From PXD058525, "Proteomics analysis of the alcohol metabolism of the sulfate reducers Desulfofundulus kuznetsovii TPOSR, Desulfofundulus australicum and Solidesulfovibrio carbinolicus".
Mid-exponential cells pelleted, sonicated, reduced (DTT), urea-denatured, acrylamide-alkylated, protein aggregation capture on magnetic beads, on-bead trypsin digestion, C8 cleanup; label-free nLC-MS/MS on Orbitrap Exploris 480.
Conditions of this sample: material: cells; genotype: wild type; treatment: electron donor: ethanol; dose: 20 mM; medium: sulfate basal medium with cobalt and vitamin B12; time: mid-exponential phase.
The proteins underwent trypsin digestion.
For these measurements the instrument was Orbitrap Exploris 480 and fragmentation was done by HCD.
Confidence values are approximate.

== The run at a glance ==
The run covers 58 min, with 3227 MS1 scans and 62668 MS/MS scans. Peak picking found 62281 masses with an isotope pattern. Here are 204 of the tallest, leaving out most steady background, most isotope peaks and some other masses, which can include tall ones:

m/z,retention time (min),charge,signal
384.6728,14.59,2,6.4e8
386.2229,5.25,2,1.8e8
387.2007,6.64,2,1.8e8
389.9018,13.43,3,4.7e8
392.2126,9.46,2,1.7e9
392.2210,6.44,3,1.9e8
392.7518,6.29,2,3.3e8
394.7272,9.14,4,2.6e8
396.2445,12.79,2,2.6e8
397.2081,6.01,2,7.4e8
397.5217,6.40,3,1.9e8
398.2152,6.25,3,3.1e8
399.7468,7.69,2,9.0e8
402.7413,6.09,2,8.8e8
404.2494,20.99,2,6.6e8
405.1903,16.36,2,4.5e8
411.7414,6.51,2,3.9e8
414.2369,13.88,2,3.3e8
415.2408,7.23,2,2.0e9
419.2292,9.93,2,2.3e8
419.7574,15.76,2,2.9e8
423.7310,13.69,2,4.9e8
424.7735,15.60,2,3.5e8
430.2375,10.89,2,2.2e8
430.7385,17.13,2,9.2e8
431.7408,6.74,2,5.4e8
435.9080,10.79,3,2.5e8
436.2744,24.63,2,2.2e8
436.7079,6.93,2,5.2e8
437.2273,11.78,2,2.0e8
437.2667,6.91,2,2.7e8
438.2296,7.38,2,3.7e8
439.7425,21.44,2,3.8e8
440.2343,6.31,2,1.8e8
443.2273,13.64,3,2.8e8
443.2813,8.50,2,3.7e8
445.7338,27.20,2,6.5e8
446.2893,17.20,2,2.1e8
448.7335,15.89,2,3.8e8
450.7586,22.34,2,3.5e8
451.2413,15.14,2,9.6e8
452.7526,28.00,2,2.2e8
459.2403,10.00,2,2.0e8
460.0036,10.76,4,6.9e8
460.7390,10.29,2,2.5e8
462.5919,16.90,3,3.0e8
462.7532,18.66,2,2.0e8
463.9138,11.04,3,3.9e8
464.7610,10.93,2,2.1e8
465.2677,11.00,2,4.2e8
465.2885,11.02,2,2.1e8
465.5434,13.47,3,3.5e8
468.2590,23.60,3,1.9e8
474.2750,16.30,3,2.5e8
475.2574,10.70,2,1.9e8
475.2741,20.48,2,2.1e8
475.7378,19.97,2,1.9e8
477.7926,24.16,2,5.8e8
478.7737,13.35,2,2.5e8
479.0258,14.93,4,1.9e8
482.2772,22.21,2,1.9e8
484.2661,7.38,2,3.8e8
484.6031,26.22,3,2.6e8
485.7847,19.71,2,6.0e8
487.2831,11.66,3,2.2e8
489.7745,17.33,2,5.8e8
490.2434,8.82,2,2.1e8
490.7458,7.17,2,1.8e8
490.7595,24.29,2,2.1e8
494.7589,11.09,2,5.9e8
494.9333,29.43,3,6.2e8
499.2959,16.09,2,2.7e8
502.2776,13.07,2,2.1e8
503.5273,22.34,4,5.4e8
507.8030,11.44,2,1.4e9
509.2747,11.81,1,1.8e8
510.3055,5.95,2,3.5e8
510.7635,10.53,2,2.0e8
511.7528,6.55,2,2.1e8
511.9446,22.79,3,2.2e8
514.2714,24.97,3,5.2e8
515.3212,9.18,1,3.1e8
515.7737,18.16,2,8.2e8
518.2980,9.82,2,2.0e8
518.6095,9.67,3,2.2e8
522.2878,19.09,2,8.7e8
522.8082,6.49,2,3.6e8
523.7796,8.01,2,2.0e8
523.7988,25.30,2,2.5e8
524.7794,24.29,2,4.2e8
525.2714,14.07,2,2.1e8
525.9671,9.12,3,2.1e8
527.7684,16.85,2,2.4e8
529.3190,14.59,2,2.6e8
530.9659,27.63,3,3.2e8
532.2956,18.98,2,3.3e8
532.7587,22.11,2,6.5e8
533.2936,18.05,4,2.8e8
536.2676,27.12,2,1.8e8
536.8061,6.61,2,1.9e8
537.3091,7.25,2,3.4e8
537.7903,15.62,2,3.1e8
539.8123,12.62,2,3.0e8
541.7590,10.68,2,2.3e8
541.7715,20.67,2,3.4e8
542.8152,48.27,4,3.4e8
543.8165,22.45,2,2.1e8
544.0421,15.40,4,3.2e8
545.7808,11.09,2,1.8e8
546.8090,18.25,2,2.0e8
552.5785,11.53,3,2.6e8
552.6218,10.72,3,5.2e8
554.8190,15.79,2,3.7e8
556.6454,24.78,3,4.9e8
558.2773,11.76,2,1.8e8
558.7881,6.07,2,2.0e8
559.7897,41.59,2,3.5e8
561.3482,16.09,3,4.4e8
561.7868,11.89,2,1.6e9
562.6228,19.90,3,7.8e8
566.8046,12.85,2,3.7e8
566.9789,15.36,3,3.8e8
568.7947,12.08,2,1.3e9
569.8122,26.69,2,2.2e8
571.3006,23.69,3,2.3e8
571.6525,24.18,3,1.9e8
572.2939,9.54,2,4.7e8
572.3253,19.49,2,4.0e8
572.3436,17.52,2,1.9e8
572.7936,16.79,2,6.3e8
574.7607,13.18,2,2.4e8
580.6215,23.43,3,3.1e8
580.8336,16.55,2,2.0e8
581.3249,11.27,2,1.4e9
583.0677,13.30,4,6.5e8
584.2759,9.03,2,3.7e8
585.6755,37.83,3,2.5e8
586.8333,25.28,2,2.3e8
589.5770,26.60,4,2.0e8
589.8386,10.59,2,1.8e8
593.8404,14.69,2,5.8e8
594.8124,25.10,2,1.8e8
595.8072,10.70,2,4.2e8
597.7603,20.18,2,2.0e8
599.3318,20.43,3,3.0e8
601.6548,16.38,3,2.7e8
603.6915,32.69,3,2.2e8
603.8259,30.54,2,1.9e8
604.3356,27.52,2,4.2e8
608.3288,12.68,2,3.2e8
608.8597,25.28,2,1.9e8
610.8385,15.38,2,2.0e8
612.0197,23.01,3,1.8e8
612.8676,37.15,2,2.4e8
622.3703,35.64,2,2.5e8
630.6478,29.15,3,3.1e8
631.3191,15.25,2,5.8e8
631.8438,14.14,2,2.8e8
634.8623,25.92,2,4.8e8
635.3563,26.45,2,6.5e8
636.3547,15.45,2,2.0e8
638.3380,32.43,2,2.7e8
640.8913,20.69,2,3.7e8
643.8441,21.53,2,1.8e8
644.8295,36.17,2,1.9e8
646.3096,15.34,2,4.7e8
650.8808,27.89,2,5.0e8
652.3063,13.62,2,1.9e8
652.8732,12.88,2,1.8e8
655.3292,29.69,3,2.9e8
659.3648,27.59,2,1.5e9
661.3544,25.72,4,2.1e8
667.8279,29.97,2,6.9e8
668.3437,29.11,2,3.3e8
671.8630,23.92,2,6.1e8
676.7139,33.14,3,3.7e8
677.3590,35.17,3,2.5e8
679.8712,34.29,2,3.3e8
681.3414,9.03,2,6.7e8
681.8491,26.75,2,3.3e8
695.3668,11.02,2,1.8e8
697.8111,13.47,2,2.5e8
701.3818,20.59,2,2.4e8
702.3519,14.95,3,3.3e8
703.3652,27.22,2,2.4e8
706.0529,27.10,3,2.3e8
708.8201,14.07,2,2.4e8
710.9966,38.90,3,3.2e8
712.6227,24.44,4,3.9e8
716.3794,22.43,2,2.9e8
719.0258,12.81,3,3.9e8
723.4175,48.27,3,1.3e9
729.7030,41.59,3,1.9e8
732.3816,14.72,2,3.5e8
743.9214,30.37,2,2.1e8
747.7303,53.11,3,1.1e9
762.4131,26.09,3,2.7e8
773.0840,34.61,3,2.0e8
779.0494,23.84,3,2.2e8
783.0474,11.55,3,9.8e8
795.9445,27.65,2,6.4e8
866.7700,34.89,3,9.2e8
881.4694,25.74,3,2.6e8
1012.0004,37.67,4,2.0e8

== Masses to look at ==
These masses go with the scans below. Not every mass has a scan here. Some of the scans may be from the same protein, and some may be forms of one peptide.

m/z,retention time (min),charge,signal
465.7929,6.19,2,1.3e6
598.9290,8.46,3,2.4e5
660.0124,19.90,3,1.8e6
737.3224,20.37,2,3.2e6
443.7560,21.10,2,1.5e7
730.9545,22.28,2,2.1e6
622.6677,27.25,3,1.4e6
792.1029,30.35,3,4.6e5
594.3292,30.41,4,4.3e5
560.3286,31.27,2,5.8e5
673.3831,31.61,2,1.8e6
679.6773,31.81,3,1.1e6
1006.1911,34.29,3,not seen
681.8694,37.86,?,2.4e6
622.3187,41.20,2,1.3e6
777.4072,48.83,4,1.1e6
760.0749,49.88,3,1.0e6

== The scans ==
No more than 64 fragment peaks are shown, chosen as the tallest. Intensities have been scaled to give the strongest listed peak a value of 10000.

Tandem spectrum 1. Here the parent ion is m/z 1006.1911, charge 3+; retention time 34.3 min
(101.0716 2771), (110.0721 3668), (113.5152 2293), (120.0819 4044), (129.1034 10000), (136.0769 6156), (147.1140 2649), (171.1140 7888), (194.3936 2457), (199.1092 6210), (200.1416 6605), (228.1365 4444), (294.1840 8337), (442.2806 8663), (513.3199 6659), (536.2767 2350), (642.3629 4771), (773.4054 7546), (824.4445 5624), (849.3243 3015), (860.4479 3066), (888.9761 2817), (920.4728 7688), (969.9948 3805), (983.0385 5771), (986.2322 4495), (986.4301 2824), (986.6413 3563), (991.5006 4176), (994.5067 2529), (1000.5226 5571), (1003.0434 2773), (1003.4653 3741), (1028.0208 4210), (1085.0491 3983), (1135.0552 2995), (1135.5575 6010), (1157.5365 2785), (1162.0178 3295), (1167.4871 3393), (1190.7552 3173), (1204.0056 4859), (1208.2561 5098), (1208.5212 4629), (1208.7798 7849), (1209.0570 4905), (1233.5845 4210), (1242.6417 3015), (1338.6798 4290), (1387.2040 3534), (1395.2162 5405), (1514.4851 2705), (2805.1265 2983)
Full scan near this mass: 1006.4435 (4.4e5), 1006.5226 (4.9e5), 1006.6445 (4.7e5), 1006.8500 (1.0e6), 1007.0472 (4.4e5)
Annotation: 101.0716 = a1, 120.0819 = immonium F, 200.1416 = a2, 228.1365 = b2, 442.2806 = y4, 513.3199 = y5, 642.3629 = y6, 773.4054 = y7, 920.4728 = y8, 991.5006 = y9, 1000.5226 = prec-NH3^3, 1135.5575 = y20-H2O^2, 1242.6417 = y22-H2O^2, 1338.6798 = y24^2, 1395.2162 = y25^2
Possible sequences:
#1 QVLSSITRPMILSNDQNQAFMEAPLGR | strong, 90%

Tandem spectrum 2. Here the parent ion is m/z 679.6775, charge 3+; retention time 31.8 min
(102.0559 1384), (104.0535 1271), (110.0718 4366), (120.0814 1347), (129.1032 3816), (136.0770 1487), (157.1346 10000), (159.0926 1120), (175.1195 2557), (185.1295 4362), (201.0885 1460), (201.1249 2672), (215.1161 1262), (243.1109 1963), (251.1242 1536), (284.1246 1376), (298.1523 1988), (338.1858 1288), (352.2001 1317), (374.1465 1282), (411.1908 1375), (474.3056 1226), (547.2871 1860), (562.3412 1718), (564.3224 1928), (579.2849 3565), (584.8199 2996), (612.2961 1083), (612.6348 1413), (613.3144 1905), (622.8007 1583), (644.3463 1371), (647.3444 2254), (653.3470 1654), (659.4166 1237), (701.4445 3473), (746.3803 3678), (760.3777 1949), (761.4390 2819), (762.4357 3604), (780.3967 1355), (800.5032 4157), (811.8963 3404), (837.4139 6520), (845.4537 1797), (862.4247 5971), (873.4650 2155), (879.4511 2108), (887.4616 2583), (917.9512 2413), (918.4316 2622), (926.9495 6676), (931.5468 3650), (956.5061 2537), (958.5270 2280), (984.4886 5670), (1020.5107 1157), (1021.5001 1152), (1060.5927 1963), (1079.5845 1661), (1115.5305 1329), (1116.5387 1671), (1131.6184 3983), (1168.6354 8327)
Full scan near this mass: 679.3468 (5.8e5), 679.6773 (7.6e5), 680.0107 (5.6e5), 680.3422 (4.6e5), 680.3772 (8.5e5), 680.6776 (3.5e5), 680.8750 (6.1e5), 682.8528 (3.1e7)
Annotation: 102.0559 = immonium E, 104.0535 = immonium M, 110.0718 = immonium H, 120.0814 = immonium F, 157.1346 = a2, 159.0926 = immonium W, 175.1195 = y1, 185.1295 = b2, 547.2871 = y4-NH3, 564.3224 = y4, 584.8199 = y9^2, 644.3463 = y10-H2O^2, 653.3470 = y10^2, 746.3803 = y12^2, 811.8963 = y13^2, 862.4247 = y14^2, 887.4616 = y6, 917.9512 = y15-H2O^2, 918.4316 = y15-NH3^2, 926.9495 = y15^2, 1168.6354 = y9
Possible sequences:
#1 ALETMGEHPALWHFLER | very strong, 99%
Further peaks fit a co-eluting peptide: GGGAMFGFEEISR, 2+, precursor 679.32. Ions: 243.1109 = b4, 780.3967 = y6, 837.4139 = y7, 984.4886 = y8, 1115.5305 = y9

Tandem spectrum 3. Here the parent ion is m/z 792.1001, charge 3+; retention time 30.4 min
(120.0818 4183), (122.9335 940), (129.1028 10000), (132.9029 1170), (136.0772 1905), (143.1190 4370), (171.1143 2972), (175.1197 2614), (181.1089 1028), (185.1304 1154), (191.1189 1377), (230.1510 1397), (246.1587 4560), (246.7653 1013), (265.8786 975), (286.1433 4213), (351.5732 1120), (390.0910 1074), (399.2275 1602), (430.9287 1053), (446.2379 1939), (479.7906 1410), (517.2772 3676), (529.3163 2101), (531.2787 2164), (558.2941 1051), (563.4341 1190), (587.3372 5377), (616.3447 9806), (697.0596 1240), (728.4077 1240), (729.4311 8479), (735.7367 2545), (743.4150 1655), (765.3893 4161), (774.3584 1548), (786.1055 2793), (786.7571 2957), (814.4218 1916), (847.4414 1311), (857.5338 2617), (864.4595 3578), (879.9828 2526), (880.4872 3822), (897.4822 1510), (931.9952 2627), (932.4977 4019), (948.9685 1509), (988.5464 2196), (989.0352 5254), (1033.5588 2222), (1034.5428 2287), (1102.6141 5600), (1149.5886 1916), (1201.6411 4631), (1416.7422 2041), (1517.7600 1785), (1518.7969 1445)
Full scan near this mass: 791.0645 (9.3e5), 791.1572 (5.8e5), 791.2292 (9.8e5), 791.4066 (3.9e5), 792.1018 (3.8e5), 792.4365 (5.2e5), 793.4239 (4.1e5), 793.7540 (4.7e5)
Annotation: 120.0818 = immonium F, 143.1190 = a2, 171.1143 = b2, 175.1197 = y1, 185.1304 = internal LA, 230.1510 = internal TK, 246.1587 = y2, 286.1433 = b3, 399.2275 = b4, 446.2379 = y4, 479.7906 = y9^2, 517.2772 = y5, 587.3372 = y12^2, 616.3447 = y6, 697.0596 = y20^3, 729.4311 = y7, 786.1055 = prec-H2O^3, 814.4218 = b16-H2O^2, 857.5338 = y8, 879.9828 = b17^2, 880.4872 = b17^2+i, 931.9952 = y18^2, 932.4977 = y18^2+i, 988.5464 = y19^2, 1102.6141 = y21^2, 1201.6411 = b11, 1416.7422 = b14, 1517.7600 = b15
Possible sequences:
#1 AVDLLAERFADSGATKIVAAEAR | very strong, 99%
Further peaks fit a co-eluting peptide: KPKEM(+15.99)AVVSEIDGLVSFGPETK, 3+, precursor 793.09. Ions: 531.2787 = y5, 765.3893 = y7, 864.4595 = y8, 1149.5886 = y11

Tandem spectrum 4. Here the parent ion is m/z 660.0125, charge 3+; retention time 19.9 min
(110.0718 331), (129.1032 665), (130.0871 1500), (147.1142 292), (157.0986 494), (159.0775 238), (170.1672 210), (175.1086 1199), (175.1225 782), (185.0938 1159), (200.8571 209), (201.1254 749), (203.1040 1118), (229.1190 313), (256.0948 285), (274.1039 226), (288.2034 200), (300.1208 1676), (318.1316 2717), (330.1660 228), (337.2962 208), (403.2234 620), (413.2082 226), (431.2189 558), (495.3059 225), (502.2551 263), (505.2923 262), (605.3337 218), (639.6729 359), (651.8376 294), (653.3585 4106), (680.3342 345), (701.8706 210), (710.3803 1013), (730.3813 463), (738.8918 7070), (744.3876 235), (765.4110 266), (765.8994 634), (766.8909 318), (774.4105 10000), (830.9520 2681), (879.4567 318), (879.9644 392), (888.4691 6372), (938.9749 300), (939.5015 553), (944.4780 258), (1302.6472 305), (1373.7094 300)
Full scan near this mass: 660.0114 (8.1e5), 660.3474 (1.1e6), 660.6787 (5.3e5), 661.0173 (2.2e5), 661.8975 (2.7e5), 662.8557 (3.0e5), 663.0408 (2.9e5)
Annotation: 110.0718 = immonium H, 129.1032 = internal VG-CO, 157.0986 = internal VG, 175.1086 = a2, 175.1225 = y1, 185.0938 = b2-H2O, 201.1254 = internal DI-CO, 203.1040 = b2, 229.1190 = internal DI, 300.1208 = b3-H2O, 318.1316 = b3, 330.1660 = internal TDI, 403.2234 = a4, 413.2082 = b4-H2O, 431.2189 = b4, 502.2551 = b5, 653.3585 = y12^2, 701.8706 = y13-NH3^2, 710.3803 = y13^2, 730.3813 = y14-NH3^2, 738.8918 = y14^2, 765.4110 = y15-H2O^2, 765.8994 = y15-NH3^2, 774.4105 = y15^2, 830.9520 = y16^2, 879.4567 = y17-H2O^2, 879.9644 = y17-H2O^2+i, 888.4691 = y17^2
Possible sequences:
#1 TTDIAGNPAEIVVGGRHDR | strong, 90%

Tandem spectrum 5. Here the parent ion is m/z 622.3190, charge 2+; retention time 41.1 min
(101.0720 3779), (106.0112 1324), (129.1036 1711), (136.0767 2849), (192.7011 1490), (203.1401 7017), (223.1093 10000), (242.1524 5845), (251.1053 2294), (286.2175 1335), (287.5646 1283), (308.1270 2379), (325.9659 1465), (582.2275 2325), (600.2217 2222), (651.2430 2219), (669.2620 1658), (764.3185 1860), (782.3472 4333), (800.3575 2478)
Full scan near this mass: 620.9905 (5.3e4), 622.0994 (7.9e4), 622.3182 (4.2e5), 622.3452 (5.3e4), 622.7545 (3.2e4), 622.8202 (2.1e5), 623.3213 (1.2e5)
Annotation: 101.0720 = immonium Q, 136.0767 = immonium Y, 203.1401 = y2, 223.1093 = a2, 242.1524 = internal LQ, 251.1053 = b2, 308.1270 = b3, 582.2275 = b5-H2O, 600.2217 = b5, 669.2620 = b6-H2O, 782.3472 = b7-H2O, 800.3575 = b7
Possible sequences:
#1 SYGYESILQIA | very strong, 99%

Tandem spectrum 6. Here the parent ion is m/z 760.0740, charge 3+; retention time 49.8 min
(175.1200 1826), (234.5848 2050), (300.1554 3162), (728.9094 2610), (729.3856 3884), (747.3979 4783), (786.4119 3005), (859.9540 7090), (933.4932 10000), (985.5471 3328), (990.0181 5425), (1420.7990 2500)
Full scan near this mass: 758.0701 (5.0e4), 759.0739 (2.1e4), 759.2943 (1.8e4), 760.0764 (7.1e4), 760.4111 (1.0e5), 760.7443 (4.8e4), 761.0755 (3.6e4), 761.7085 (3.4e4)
Annotation: 175.1200 = y1, 300.1554 = b3, 728.9094 = y13^2, 729.3856 = y6-H2O, 747.3979 = y6, 786.4119 = y14^2, 859.9540 = y15^2, 933.4932 = y16^2, 990.0181 = y17^2
Possible sequences:
#1 EGILFFDITPLLGDPDGFRR | strong, 90%

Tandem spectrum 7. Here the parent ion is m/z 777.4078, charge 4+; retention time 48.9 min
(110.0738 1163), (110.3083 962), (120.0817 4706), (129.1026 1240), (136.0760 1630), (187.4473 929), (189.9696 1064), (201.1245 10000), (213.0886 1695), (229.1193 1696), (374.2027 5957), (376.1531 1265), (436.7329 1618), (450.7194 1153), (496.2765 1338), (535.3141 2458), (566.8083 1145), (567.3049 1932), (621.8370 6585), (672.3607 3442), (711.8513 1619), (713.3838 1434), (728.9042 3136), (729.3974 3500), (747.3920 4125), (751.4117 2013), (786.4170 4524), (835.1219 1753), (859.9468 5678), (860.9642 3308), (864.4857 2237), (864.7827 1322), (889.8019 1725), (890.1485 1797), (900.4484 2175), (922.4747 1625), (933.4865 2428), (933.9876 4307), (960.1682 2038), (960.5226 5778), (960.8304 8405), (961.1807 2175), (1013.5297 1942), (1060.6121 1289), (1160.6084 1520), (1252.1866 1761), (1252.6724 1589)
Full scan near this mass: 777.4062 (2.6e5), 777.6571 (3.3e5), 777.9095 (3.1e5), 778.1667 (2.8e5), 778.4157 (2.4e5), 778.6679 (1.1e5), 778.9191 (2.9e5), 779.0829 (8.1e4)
Against scan 6, this peptide measures about 828.40 Da heavier. Recurring here: scan 6's y6, y13^2, y14^2, y15^2 and y16^2.
Annotation: 120.0817 = immonium F, 136.0760 = immonium Y, 201.1245 = a2, 213.0886 = internal PD, 229.1193 = b2, 374.2027 = y6^2, 376.1531 = internal PDY, 496.2765 = internal PLLGD, 535.3141 = y4, 621.8370 = y11^2, 672.3607 = y12^2, 728.9042 = y13^2, 747.3920 = y6, 786.4170 = y14^2, 835.1219 = y22^3, 859.9468 = y15^2, 933.4865 = y16^2, 933.9876 = y16^2+i, 960.1682 = y25^3, 1252.1866 = y22^2
Possible sequences:
#1 DIPDYPKEGILFFDITPLLGDPDGFRR | strong, 90%

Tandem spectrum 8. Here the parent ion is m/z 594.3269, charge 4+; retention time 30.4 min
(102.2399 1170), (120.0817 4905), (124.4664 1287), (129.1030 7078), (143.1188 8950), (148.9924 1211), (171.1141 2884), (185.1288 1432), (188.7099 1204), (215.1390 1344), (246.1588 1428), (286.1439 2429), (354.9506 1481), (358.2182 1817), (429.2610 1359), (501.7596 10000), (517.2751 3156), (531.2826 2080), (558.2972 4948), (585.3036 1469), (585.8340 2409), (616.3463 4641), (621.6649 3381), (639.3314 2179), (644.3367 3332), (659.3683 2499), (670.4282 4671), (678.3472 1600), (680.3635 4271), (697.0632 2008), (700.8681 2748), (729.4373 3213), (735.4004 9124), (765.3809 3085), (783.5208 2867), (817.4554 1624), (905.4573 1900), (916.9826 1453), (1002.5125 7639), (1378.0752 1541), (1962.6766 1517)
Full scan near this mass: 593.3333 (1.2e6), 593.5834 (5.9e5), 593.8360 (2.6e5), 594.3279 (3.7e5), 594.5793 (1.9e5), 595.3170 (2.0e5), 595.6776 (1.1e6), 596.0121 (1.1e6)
The same neutral mass as scan 3, in a different charge state and at about the same time. Recurring here: that scan's b2, b3, y2, y5, y6, y7 and y20^3.
Annotation: 120.0817 = immonium F, 143.1188 = a2, 171.1141 = b2, 185.1288 = internal LA, 246.1588 = y2, 286.1439 = b3, 429.2610 = y8^2, 517.2751 = y5, 616.3463 = y6, 621.6649 = y18^3, 659.3683 = y19^3, 680.3635 = y14^2, 697.0632 = y20^3, 729.4373 = y7, 735.4004 = y21^3
Possible sequences:
#1 AVDLLAERFADSGATKIVAAEAR | strong, 90%

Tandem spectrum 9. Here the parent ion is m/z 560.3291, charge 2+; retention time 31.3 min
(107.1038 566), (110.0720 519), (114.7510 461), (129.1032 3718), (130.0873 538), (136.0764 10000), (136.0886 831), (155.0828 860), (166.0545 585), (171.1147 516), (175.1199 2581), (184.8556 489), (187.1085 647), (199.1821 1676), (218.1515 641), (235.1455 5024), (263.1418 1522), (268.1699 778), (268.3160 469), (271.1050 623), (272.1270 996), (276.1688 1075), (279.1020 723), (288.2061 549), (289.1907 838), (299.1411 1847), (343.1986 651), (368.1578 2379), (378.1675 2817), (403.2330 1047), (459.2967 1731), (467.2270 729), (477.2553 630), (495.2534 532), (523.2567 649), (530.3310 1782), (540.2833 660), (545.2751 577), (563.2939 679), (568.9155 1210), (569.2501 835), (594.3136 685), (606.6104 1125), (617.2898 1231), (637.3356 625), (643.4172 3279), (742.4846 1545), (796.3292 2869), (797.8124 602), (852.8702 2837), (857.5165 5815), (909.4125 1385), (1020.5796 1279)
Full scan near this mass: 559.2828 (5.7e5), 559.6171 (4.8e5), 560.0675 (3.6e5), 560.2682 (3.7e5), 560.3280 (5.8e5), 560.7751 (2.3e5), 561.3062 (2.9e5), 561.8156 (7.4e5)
Annotation: 129.1032 = y1-H2O, 130.0873 = y1-NH3, 136.0764 = immonium Y, 171.1147 = internal GL, 218.1515 = y2, 235.1455 = a2, 263.1418 = b2, 279.1020 = internal YD, 289.1907 = y3, 378.1675 = b3, 459.2967 = y5, 530.3310 = y6, 643.4172 = y7, 742.4846 = y8, 857.5165 = y9, 1020.5796 = y10
Possible sequences:
#1 VYDVLAGLAAK | very strong, 99%

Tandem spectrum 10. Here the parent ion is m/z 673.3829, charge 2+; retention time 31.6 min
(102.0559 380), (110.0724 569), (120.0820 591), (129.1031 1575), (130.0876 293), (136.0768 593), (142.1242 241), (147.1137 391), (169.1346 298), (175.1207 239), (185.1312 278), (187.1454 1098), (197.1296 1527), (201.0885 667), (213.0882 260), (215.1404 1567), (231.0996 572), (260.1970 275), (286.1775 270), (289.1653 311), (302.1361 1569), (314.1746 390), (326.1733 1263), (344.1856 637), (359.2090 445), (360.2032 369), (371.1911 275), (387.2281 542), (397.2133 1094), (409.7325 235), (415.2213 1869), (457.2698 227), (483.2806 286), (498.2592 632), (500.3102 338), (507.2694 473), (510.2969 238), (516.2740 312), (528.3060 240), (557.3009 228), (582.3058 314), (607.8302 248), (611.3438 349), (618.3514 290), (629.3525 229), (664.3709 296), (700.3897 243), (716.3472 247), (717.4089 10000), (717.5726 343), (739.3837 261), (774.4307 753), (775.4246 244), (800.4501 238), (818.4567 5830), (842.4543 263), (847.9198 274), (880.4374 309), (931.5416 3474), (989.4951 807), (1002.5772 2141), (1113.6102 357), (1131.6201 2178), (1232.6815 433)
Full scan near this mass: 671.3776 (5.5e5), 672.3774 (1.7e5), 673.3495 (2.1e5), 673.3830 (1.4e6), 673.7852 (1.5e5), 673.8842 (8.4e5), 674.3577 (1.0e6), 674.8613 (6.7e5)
Annotation: 102.0559 = immonium E, 120.0820 = immonium F, 175.1207 = y1, 185.1312 = internal AL, 187.1454 = a2, 197.1296 = b2-H2O, 201.0885 = internal EA, 213.0882 = internal TE-H2O, 215.1404 = b2, 231.0996 = internal TE, 286.1775 = internal ALT, 289.1653 = y3, 302.1361 = internal TEA, 314.1746 = internal EAL, 326.1733 = b3-H2O, 344.1856 = b3, 359.2090 = y7^2, 360.2032 = y4, 387.2281 = a4, 397.2133 = b4-H2O, 409.7325 = y8^2, 415.2213 = b4, 457.2698 = y9-H2O^2, 500.3102 = a5, 507.2694 = y5, 510.2969 = b5-H2O, 528.3060 = b5, 557.3009 = y11-H2O^2, 607.8302 = y12-H2O^2, 611.3438 = b6-H2O, 629.3525 = b6, 664.3709 = prec-H2O^2, 700.3897 = y7-NH3, 717.4089 = y7, 800.4501 = y8-H2O, 818.4567 = y8, 931.5416 = y9, 1002.5772 = y10, 1113.6102 = y11-H2O, 1131.6201 = y11, 1232.6815 = y12
Possible sequences:
#1 LTEALTPLFAGGR | very strong, 99%

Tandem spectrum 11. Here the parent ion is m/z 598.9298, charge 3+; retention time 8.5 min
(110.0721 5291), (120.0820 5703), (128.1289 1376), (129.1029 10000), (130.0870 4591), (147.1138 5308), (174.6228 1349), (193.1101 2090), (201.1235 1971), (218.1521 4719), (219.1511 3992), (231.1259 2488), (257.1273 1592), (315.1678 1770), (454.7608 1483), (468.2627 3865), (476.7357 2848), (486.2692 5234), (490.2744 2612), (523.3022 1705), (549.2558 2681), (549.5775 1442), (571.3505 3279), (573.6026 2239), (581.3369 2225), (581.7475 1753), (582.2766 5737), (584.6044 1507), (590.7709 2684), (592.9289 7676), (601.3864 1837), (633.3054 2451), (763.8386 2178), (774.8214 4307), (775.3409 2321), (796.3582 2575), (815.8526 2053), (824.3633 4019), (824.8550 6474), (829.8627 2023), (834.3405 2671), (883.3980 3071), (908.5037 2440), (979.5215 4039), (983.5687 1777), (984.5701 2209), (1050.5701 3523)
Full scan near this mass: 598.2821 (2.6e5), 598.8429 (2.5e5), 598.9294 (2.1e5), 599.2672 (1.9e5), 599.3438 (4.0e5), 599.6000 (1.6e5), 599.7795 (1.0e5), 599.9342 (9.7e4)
Annotation: none made
Possible sequences: unknown

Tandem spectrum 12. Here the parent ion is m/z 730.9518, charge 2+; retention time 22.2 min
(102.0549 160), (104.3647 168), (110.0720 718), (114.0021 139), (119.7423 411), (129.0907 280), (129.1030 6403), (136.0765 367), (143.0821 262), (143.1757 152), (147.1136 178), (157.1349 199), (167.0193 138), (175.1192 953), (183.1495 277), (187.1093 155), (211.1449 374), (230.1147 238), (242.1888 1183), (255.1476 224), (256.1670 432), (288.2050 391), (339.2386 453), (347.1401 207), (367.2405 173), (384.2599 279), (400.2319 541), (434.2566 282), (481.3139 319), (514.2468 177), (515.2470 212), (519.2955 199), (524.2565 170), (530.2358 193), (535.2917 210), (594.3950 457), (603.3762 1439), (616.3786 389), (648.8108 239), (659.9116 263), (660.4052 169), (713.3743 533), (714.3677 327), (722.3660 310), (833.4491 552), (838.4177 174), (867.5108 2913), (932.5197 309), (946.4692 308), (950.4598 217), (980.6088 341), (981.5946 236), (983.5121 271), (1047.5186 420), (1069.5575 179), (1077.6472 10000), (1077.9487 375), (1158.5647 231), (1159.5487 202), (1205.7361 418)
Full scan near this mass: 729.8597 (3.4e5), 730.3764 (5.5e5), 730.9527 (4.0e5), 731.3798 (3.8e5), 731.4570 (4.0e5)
Annotation: 143.0821 = b2, 175.1192 = y1, 183.1495 = internal PI-CO, 211.1449 = internal PI, 242.1888 = internal IK, 256.1670 = b3, 339.2386 = internal IKP, 367.2405 = b4-NH3, 384.2599 = b4, 400.2319 = y3, 434.2566 = y8^2, 481.3139 = b5, 594.3950 = b6, 603.3762 = y11^2, 659.9116 = y12^2, 867.5108 = y8, 1077.6472 = y10, 1205.7361 = y11
Possible sequences:
#1 AAIKPIPSIAVPQR | strong, 90%
Further peaks fit a co-eluting peptide: ATGYHVGGISPFGAK, 2+, precursor 731.38. Ions: 147.1136 = y1, 230.1147 = b3, 519.2955 = y5, 530.2358 = b5, 833.4491 = y9, 932.5197 = y10

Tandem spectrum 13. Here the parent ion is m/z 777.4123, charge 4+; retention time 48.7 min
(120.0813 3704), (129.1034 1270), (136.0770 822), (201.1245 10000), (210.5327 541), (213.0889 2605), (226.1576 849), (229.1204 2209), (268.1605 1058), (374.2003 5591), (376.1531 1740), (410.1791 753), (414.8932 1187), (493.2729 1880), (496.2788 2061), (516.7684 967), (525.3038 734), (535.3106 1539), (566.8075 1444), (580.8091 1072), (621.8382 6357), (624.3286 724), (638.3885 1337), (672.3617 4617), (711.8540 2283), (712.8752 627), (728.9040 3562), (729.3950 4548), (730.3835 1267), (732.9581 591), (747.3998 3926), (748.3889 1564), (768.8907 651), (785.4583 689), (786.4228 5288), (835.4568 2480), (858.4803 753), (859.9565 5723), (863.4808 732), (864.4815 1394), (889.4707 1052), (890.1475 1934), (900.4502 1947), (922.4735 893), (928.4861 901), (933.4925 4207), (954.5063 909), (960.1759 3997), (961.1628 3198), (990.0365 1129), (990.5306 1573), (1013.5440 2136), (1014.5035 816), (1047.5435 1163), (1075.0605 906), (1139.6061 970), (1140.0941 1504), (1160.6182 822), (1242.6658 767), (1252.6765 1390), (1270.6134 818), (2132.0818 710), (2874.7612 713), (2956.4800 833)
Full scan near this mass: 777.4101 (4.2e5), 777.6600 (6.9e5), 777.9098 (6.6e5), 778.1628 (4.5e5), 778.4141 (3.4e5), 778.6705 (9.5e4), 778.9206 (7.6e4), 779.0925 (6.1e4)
The same precursor as scan 7 and at about the same time. The peaks in common include scan 7's y6^2, y11^2, y12^2, y13^2, y14^2, y15^2, y16^2 and y25^3.
Annotation: 120.0813 = immonium F, 136.0770 = immonium Y, 201.1245 = a2, 213.0889 = internal PD, 226.1576 = internal PK, 229.1204 = b2, 268.1605 = y4^2, 374.2003 = y6^2, 376.1531 = internal PDY, 414.8932 = y11^3, 496.2788 = internal PLLGD, 516.7684 = y9^2, 525.3038 = internal PKEGI, 535.3106 = y4, 621.8382 = y11^2, 638.3885 = internal PKEGIL, 672.3617 = y12^2, 728.9040 = y13^2, 729.3950 = y6-H2O, 747.3998 = y6, 786.4228 = y14^2, 859.9565 = y15^2, 889.4707 = y23^3, 933.4925 = y16^2, 960.1759 = y25^3, 990.0365 = y17^2, 990.5306 = y17^2+i, 1014.5035 = y9-H2O, 1139.6061 = y20^2, 1242.6658 = y11
Possible sequences:
#1 DIPDYPKEGILFFDITPLLGDPDGFRR | strong, 90%

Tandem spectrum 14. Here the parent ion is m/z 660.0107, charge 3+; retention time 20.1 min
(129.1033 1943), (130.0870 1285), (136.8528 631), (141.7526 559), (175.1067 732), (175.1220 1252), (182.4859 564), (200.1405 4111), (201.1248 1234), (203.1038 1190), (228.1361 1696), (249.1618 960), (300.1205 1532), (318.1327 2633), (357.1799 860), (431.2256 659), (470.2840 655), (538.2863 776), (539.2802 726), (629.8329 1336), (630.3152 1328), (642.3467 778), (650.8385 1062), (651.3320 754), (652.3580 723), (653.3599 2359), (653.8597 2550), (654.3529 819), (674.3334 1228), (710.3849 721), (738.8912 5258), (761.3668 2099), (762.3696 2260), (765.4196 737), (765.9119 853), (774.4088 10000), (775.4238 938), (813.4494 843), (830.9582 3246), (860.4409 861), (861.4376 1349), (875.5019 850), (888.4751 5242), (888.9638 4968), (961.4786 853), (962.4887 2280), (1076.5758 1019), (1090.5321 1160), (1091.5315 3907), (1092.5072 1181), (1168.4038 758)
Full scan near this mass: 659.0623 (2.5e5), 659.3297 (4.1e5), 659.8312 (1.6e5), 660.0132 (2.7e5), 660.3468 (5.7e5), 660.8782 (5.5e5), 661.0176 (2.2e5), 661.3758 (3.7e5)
The same precursor as scan 4 and at about the same time. Shared peaks include scan 4's b4, y1, y12^2, y13^2, y14^2, y15^2, y16^2 and y17^2.
Annotation: 175.1067 = a2, 175.1220 = y1, 203.1038 = b2, 300.1205 = b3-H2O, 318.1327 = b3, 431.2256 = b4, 653.3599 = y12^2, 653.8597 = y12^2+i, 710.3849 = y13^2, 738.8912 = y14^2, 765.4196 = y15-H2O^2, 765.9119 = y15-NH3^2, 774.4088 = y15^2, 830.9582 = y16^2, 888.4751 = y17^2
Possible sequences:
#1 TTDIAGNPAEIVVGGRHDR | strong, 90%
Further peaks fit a co-eluting peptide: NIETVSPEAMAR, 2+, precursor 659.33. Ions: 228.1361 = b2, 357.1799 = b3, 674.3334 = y6, 761.3668 = y7, 860.4409 = y8, 1090.5321 = y10

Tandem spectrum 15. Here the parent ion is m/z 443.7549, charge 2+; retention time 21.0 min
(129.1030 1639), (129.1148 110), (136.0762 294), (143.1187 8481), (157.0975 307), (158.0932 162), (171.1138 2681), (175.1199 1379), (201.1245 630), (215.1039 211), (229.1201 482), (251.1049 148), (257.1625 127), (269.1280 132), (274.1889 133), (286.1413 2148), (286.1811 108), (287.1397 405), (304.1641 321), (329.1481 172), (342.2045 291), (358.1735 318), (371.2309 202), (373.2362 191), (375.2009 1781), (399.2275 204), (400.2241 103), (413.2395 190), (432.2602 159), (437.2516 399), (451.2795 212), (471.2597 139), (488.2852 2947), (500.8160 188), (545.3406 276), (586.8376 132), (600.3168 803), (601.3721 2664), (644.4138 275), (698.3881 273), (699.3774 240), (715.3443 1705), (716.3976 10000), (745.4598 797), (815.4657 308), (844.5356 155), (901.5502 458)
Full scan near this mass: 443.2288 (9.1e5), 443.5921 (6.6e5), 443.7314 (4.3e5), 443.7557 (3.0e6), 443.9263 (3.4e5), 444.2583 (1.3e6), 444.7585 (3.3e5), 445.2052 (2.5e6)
Relative to scan 3, this peptide measures about 1487.78 Da lighter. Recurring here: scan 3's b2, b3, b4 and y1.
Annotation: 129.1148 = immonium R, 143.1187 = a2, 158.0932 = y1-NH3, 171.1138 = b2, 175.1199 = y1, 201.1245 = internal DL-CO, 215.1039 = internal VD, 229.1201 = internal DL, 286.1413 = b3, 287.1397 = y2-NH3, 304.1641 = y2, 342.2045 = internal DLL, 358.1735 = y3-NH3, 371.2309 = a4, 375.2009 = y3, 399.2275 = b4, 413.2395 = internal DLLA, 471.2597 = y4-NH3, 488.2852 = y4, 601.3721 = y5, 698.3881 = y6-H2O, 699.3774 = y6-NH3, 716.3976 = y6, 815.4657 = y7
Possible sequences:
#1 AVDLLAER | very strong, 99%
Further peaks fit a co-eluting peptide: GVGDVGVTVLKER, 3+, precursor 443.59. Ions: 157.0975 = b2, 329.1481 = b4, 432.2602 = y3, 545.3406 = y4, 644.4138 = y5, 745.4598 = y6, 844.5356 = y7, 901.5502 = y8

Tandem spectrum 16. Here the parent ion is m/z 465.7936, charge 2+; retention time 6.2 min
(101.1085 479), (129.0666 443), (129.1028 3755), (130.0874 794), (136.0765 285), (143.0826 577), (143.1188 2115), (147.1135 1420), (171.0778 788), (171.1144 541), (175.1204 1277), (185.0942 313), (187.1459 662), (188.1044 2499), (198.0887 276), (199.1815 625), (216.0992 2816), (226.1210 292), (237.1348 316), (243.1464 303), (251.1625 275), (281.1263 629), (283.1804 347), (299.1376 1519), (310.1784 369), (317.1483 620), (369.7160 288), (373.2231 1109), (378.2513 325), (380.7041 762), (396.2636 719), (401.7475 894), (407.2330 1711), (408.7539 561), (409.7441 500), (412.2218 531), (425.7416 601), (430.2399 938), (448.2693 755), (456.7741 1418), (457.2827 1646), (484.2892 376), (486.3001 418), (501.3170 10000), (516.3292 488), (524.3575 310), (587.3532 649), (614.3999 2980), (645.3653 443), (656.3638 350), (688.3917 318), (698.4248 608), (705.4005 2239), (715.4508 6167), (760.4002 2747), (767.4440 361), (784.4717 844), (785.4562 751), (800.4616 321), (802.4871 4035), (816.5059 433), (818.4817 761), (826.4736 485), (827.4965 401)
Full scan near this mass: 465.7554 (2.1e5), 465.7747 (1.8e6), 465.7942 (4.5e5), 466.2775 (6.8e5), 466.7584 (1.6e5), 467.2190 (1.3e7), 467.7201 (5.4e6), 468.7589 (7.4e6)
Annotation: 101.1085 = a1, 129.1028 = y1-H2O, 130.0874 = y1-NH3, 136.0765 = immonium Y, 147.1135 = y1, 283.1804 = b3, 310.1784 = y2, 401.7475 = y7^2, 407.2330 = y3, 457.2827 = prec-NH3^2, 524.3575 = b5, 767.4440 = b7-NH3, 784.4717 = b7, 785.4562 = y7-NH3, 802.4871 = y7
Possible sequences:
#1 KPGKLPYK | strong, 90%
#2 KPGLKPYK | very weak, 5%
The peaks leave doubt about the order of one residue pair.
Further peaks fit a co-eluting peptide: NTTIPTRK, 2+, precursor 465.77. Ions: 216.0992 = b2, 317.1483 = b3, 501.3170 = y4, 614.3999 = y5, 715.4508 = y6

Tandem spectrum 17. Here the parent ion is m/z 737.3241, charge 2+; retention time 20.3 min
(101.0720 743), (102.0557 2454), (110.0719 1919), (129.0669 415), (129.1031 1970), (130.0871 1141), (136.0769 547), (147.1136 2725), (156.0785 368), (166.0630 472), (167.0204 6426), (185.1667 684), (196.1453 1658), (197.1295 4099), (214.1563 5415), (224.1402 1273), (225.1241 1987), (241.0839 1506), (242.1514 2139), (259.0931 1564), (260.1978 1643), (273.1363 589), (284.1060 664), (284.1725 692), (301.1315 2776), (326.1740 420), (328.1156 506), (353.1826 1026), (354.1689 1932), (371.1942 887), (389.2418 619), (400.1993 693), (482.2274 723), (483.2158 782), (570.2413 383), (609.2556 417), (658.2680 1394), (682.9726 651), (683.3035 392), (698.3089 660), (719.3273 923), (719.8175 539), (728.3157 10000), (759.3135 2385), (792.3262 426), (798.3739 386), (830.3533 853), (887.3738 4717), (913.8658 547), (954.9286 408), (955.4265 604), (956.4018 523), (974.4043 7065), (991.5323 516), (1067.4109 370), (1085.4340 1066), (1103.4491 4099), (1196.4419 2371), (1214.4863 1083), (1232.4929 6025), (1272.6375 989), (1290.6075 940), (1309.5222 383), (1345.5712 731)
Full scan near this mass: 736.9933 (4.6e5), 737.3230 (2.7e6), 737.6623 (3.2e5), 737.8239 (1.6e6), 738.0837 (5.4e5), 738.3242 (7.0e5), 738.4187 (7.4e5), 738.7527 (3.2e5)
Annotation: none made
Possible sequences: no peptide assigned

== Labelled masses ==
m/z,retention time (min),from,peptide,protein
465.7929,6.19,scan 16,KPGKLPYK,apt
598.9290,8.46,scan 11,unknown,-
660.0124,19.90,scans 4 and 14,TTDIAGNPAEIVVGGRHDR,aroC
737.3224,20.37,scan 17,unknown,-
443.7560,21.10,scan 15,AVDLLAER,apt
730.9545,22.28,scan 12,AAIKPIPSIAVPQR,aroC
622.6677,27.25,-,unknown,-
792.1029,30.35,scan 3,AVDLLAERFADSGATKIVAAEAR,apt
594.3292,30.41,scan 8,AVDLLAERFADSGATKIVAAEAR,apt
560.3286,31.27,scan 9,VYDVLAGLAAK,Transcriptional regulator (A0A4P6HMG1)
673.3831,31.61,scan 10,LTEALTPLFAGGR,Transcriptional regulator (A0A4P6HMG1)
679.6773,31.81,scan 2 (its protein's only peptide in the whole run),ALETMGEHPALWHFLER,Metal transporter (A0A4P6HX52) (rests on one peptide)
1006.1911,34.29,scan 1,QVLSSITRPMILSNDQNQAFMEAPLGR,Transcriptional regulator (A0A4P6HMG1)
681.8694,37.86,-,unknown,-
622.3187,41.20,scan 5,SYGYESILQIA,apt
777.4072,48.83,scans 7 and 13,DIPDYPKEGILFFDITPLLGDPDGFRR,apt
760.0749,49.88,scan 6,EGILFFDITPLLGDPDGFRR,apt

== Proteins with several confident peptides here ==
- Scans 1, 9 and 10: 3 peptides of Transcriptional regulator (C3Y92_14765, A0A4P6HMG1, Solidesulfovibrio carbinolicus). These scans cover residues 45-55, 102-114 and 146-172 of its 268 residues.
- Scans 3, 5, 6, 7, 8, 13, 15 and 16: 6 peptides of Adenine phosphoribosyltransferase (apt, A0A4P6HLM6, Solidesulfovibrio carbinolicus). These scans cover residues 9-58, 79-86 and 161-171 of its 171 residues.
- Scans 4, 12 and 14: 2 peptides of Chorismate synthase (aroC, A0A4P6HJH5, Solidesulfovibrio carbinolicus). These scans cover residues 289-321 of its 357 residues.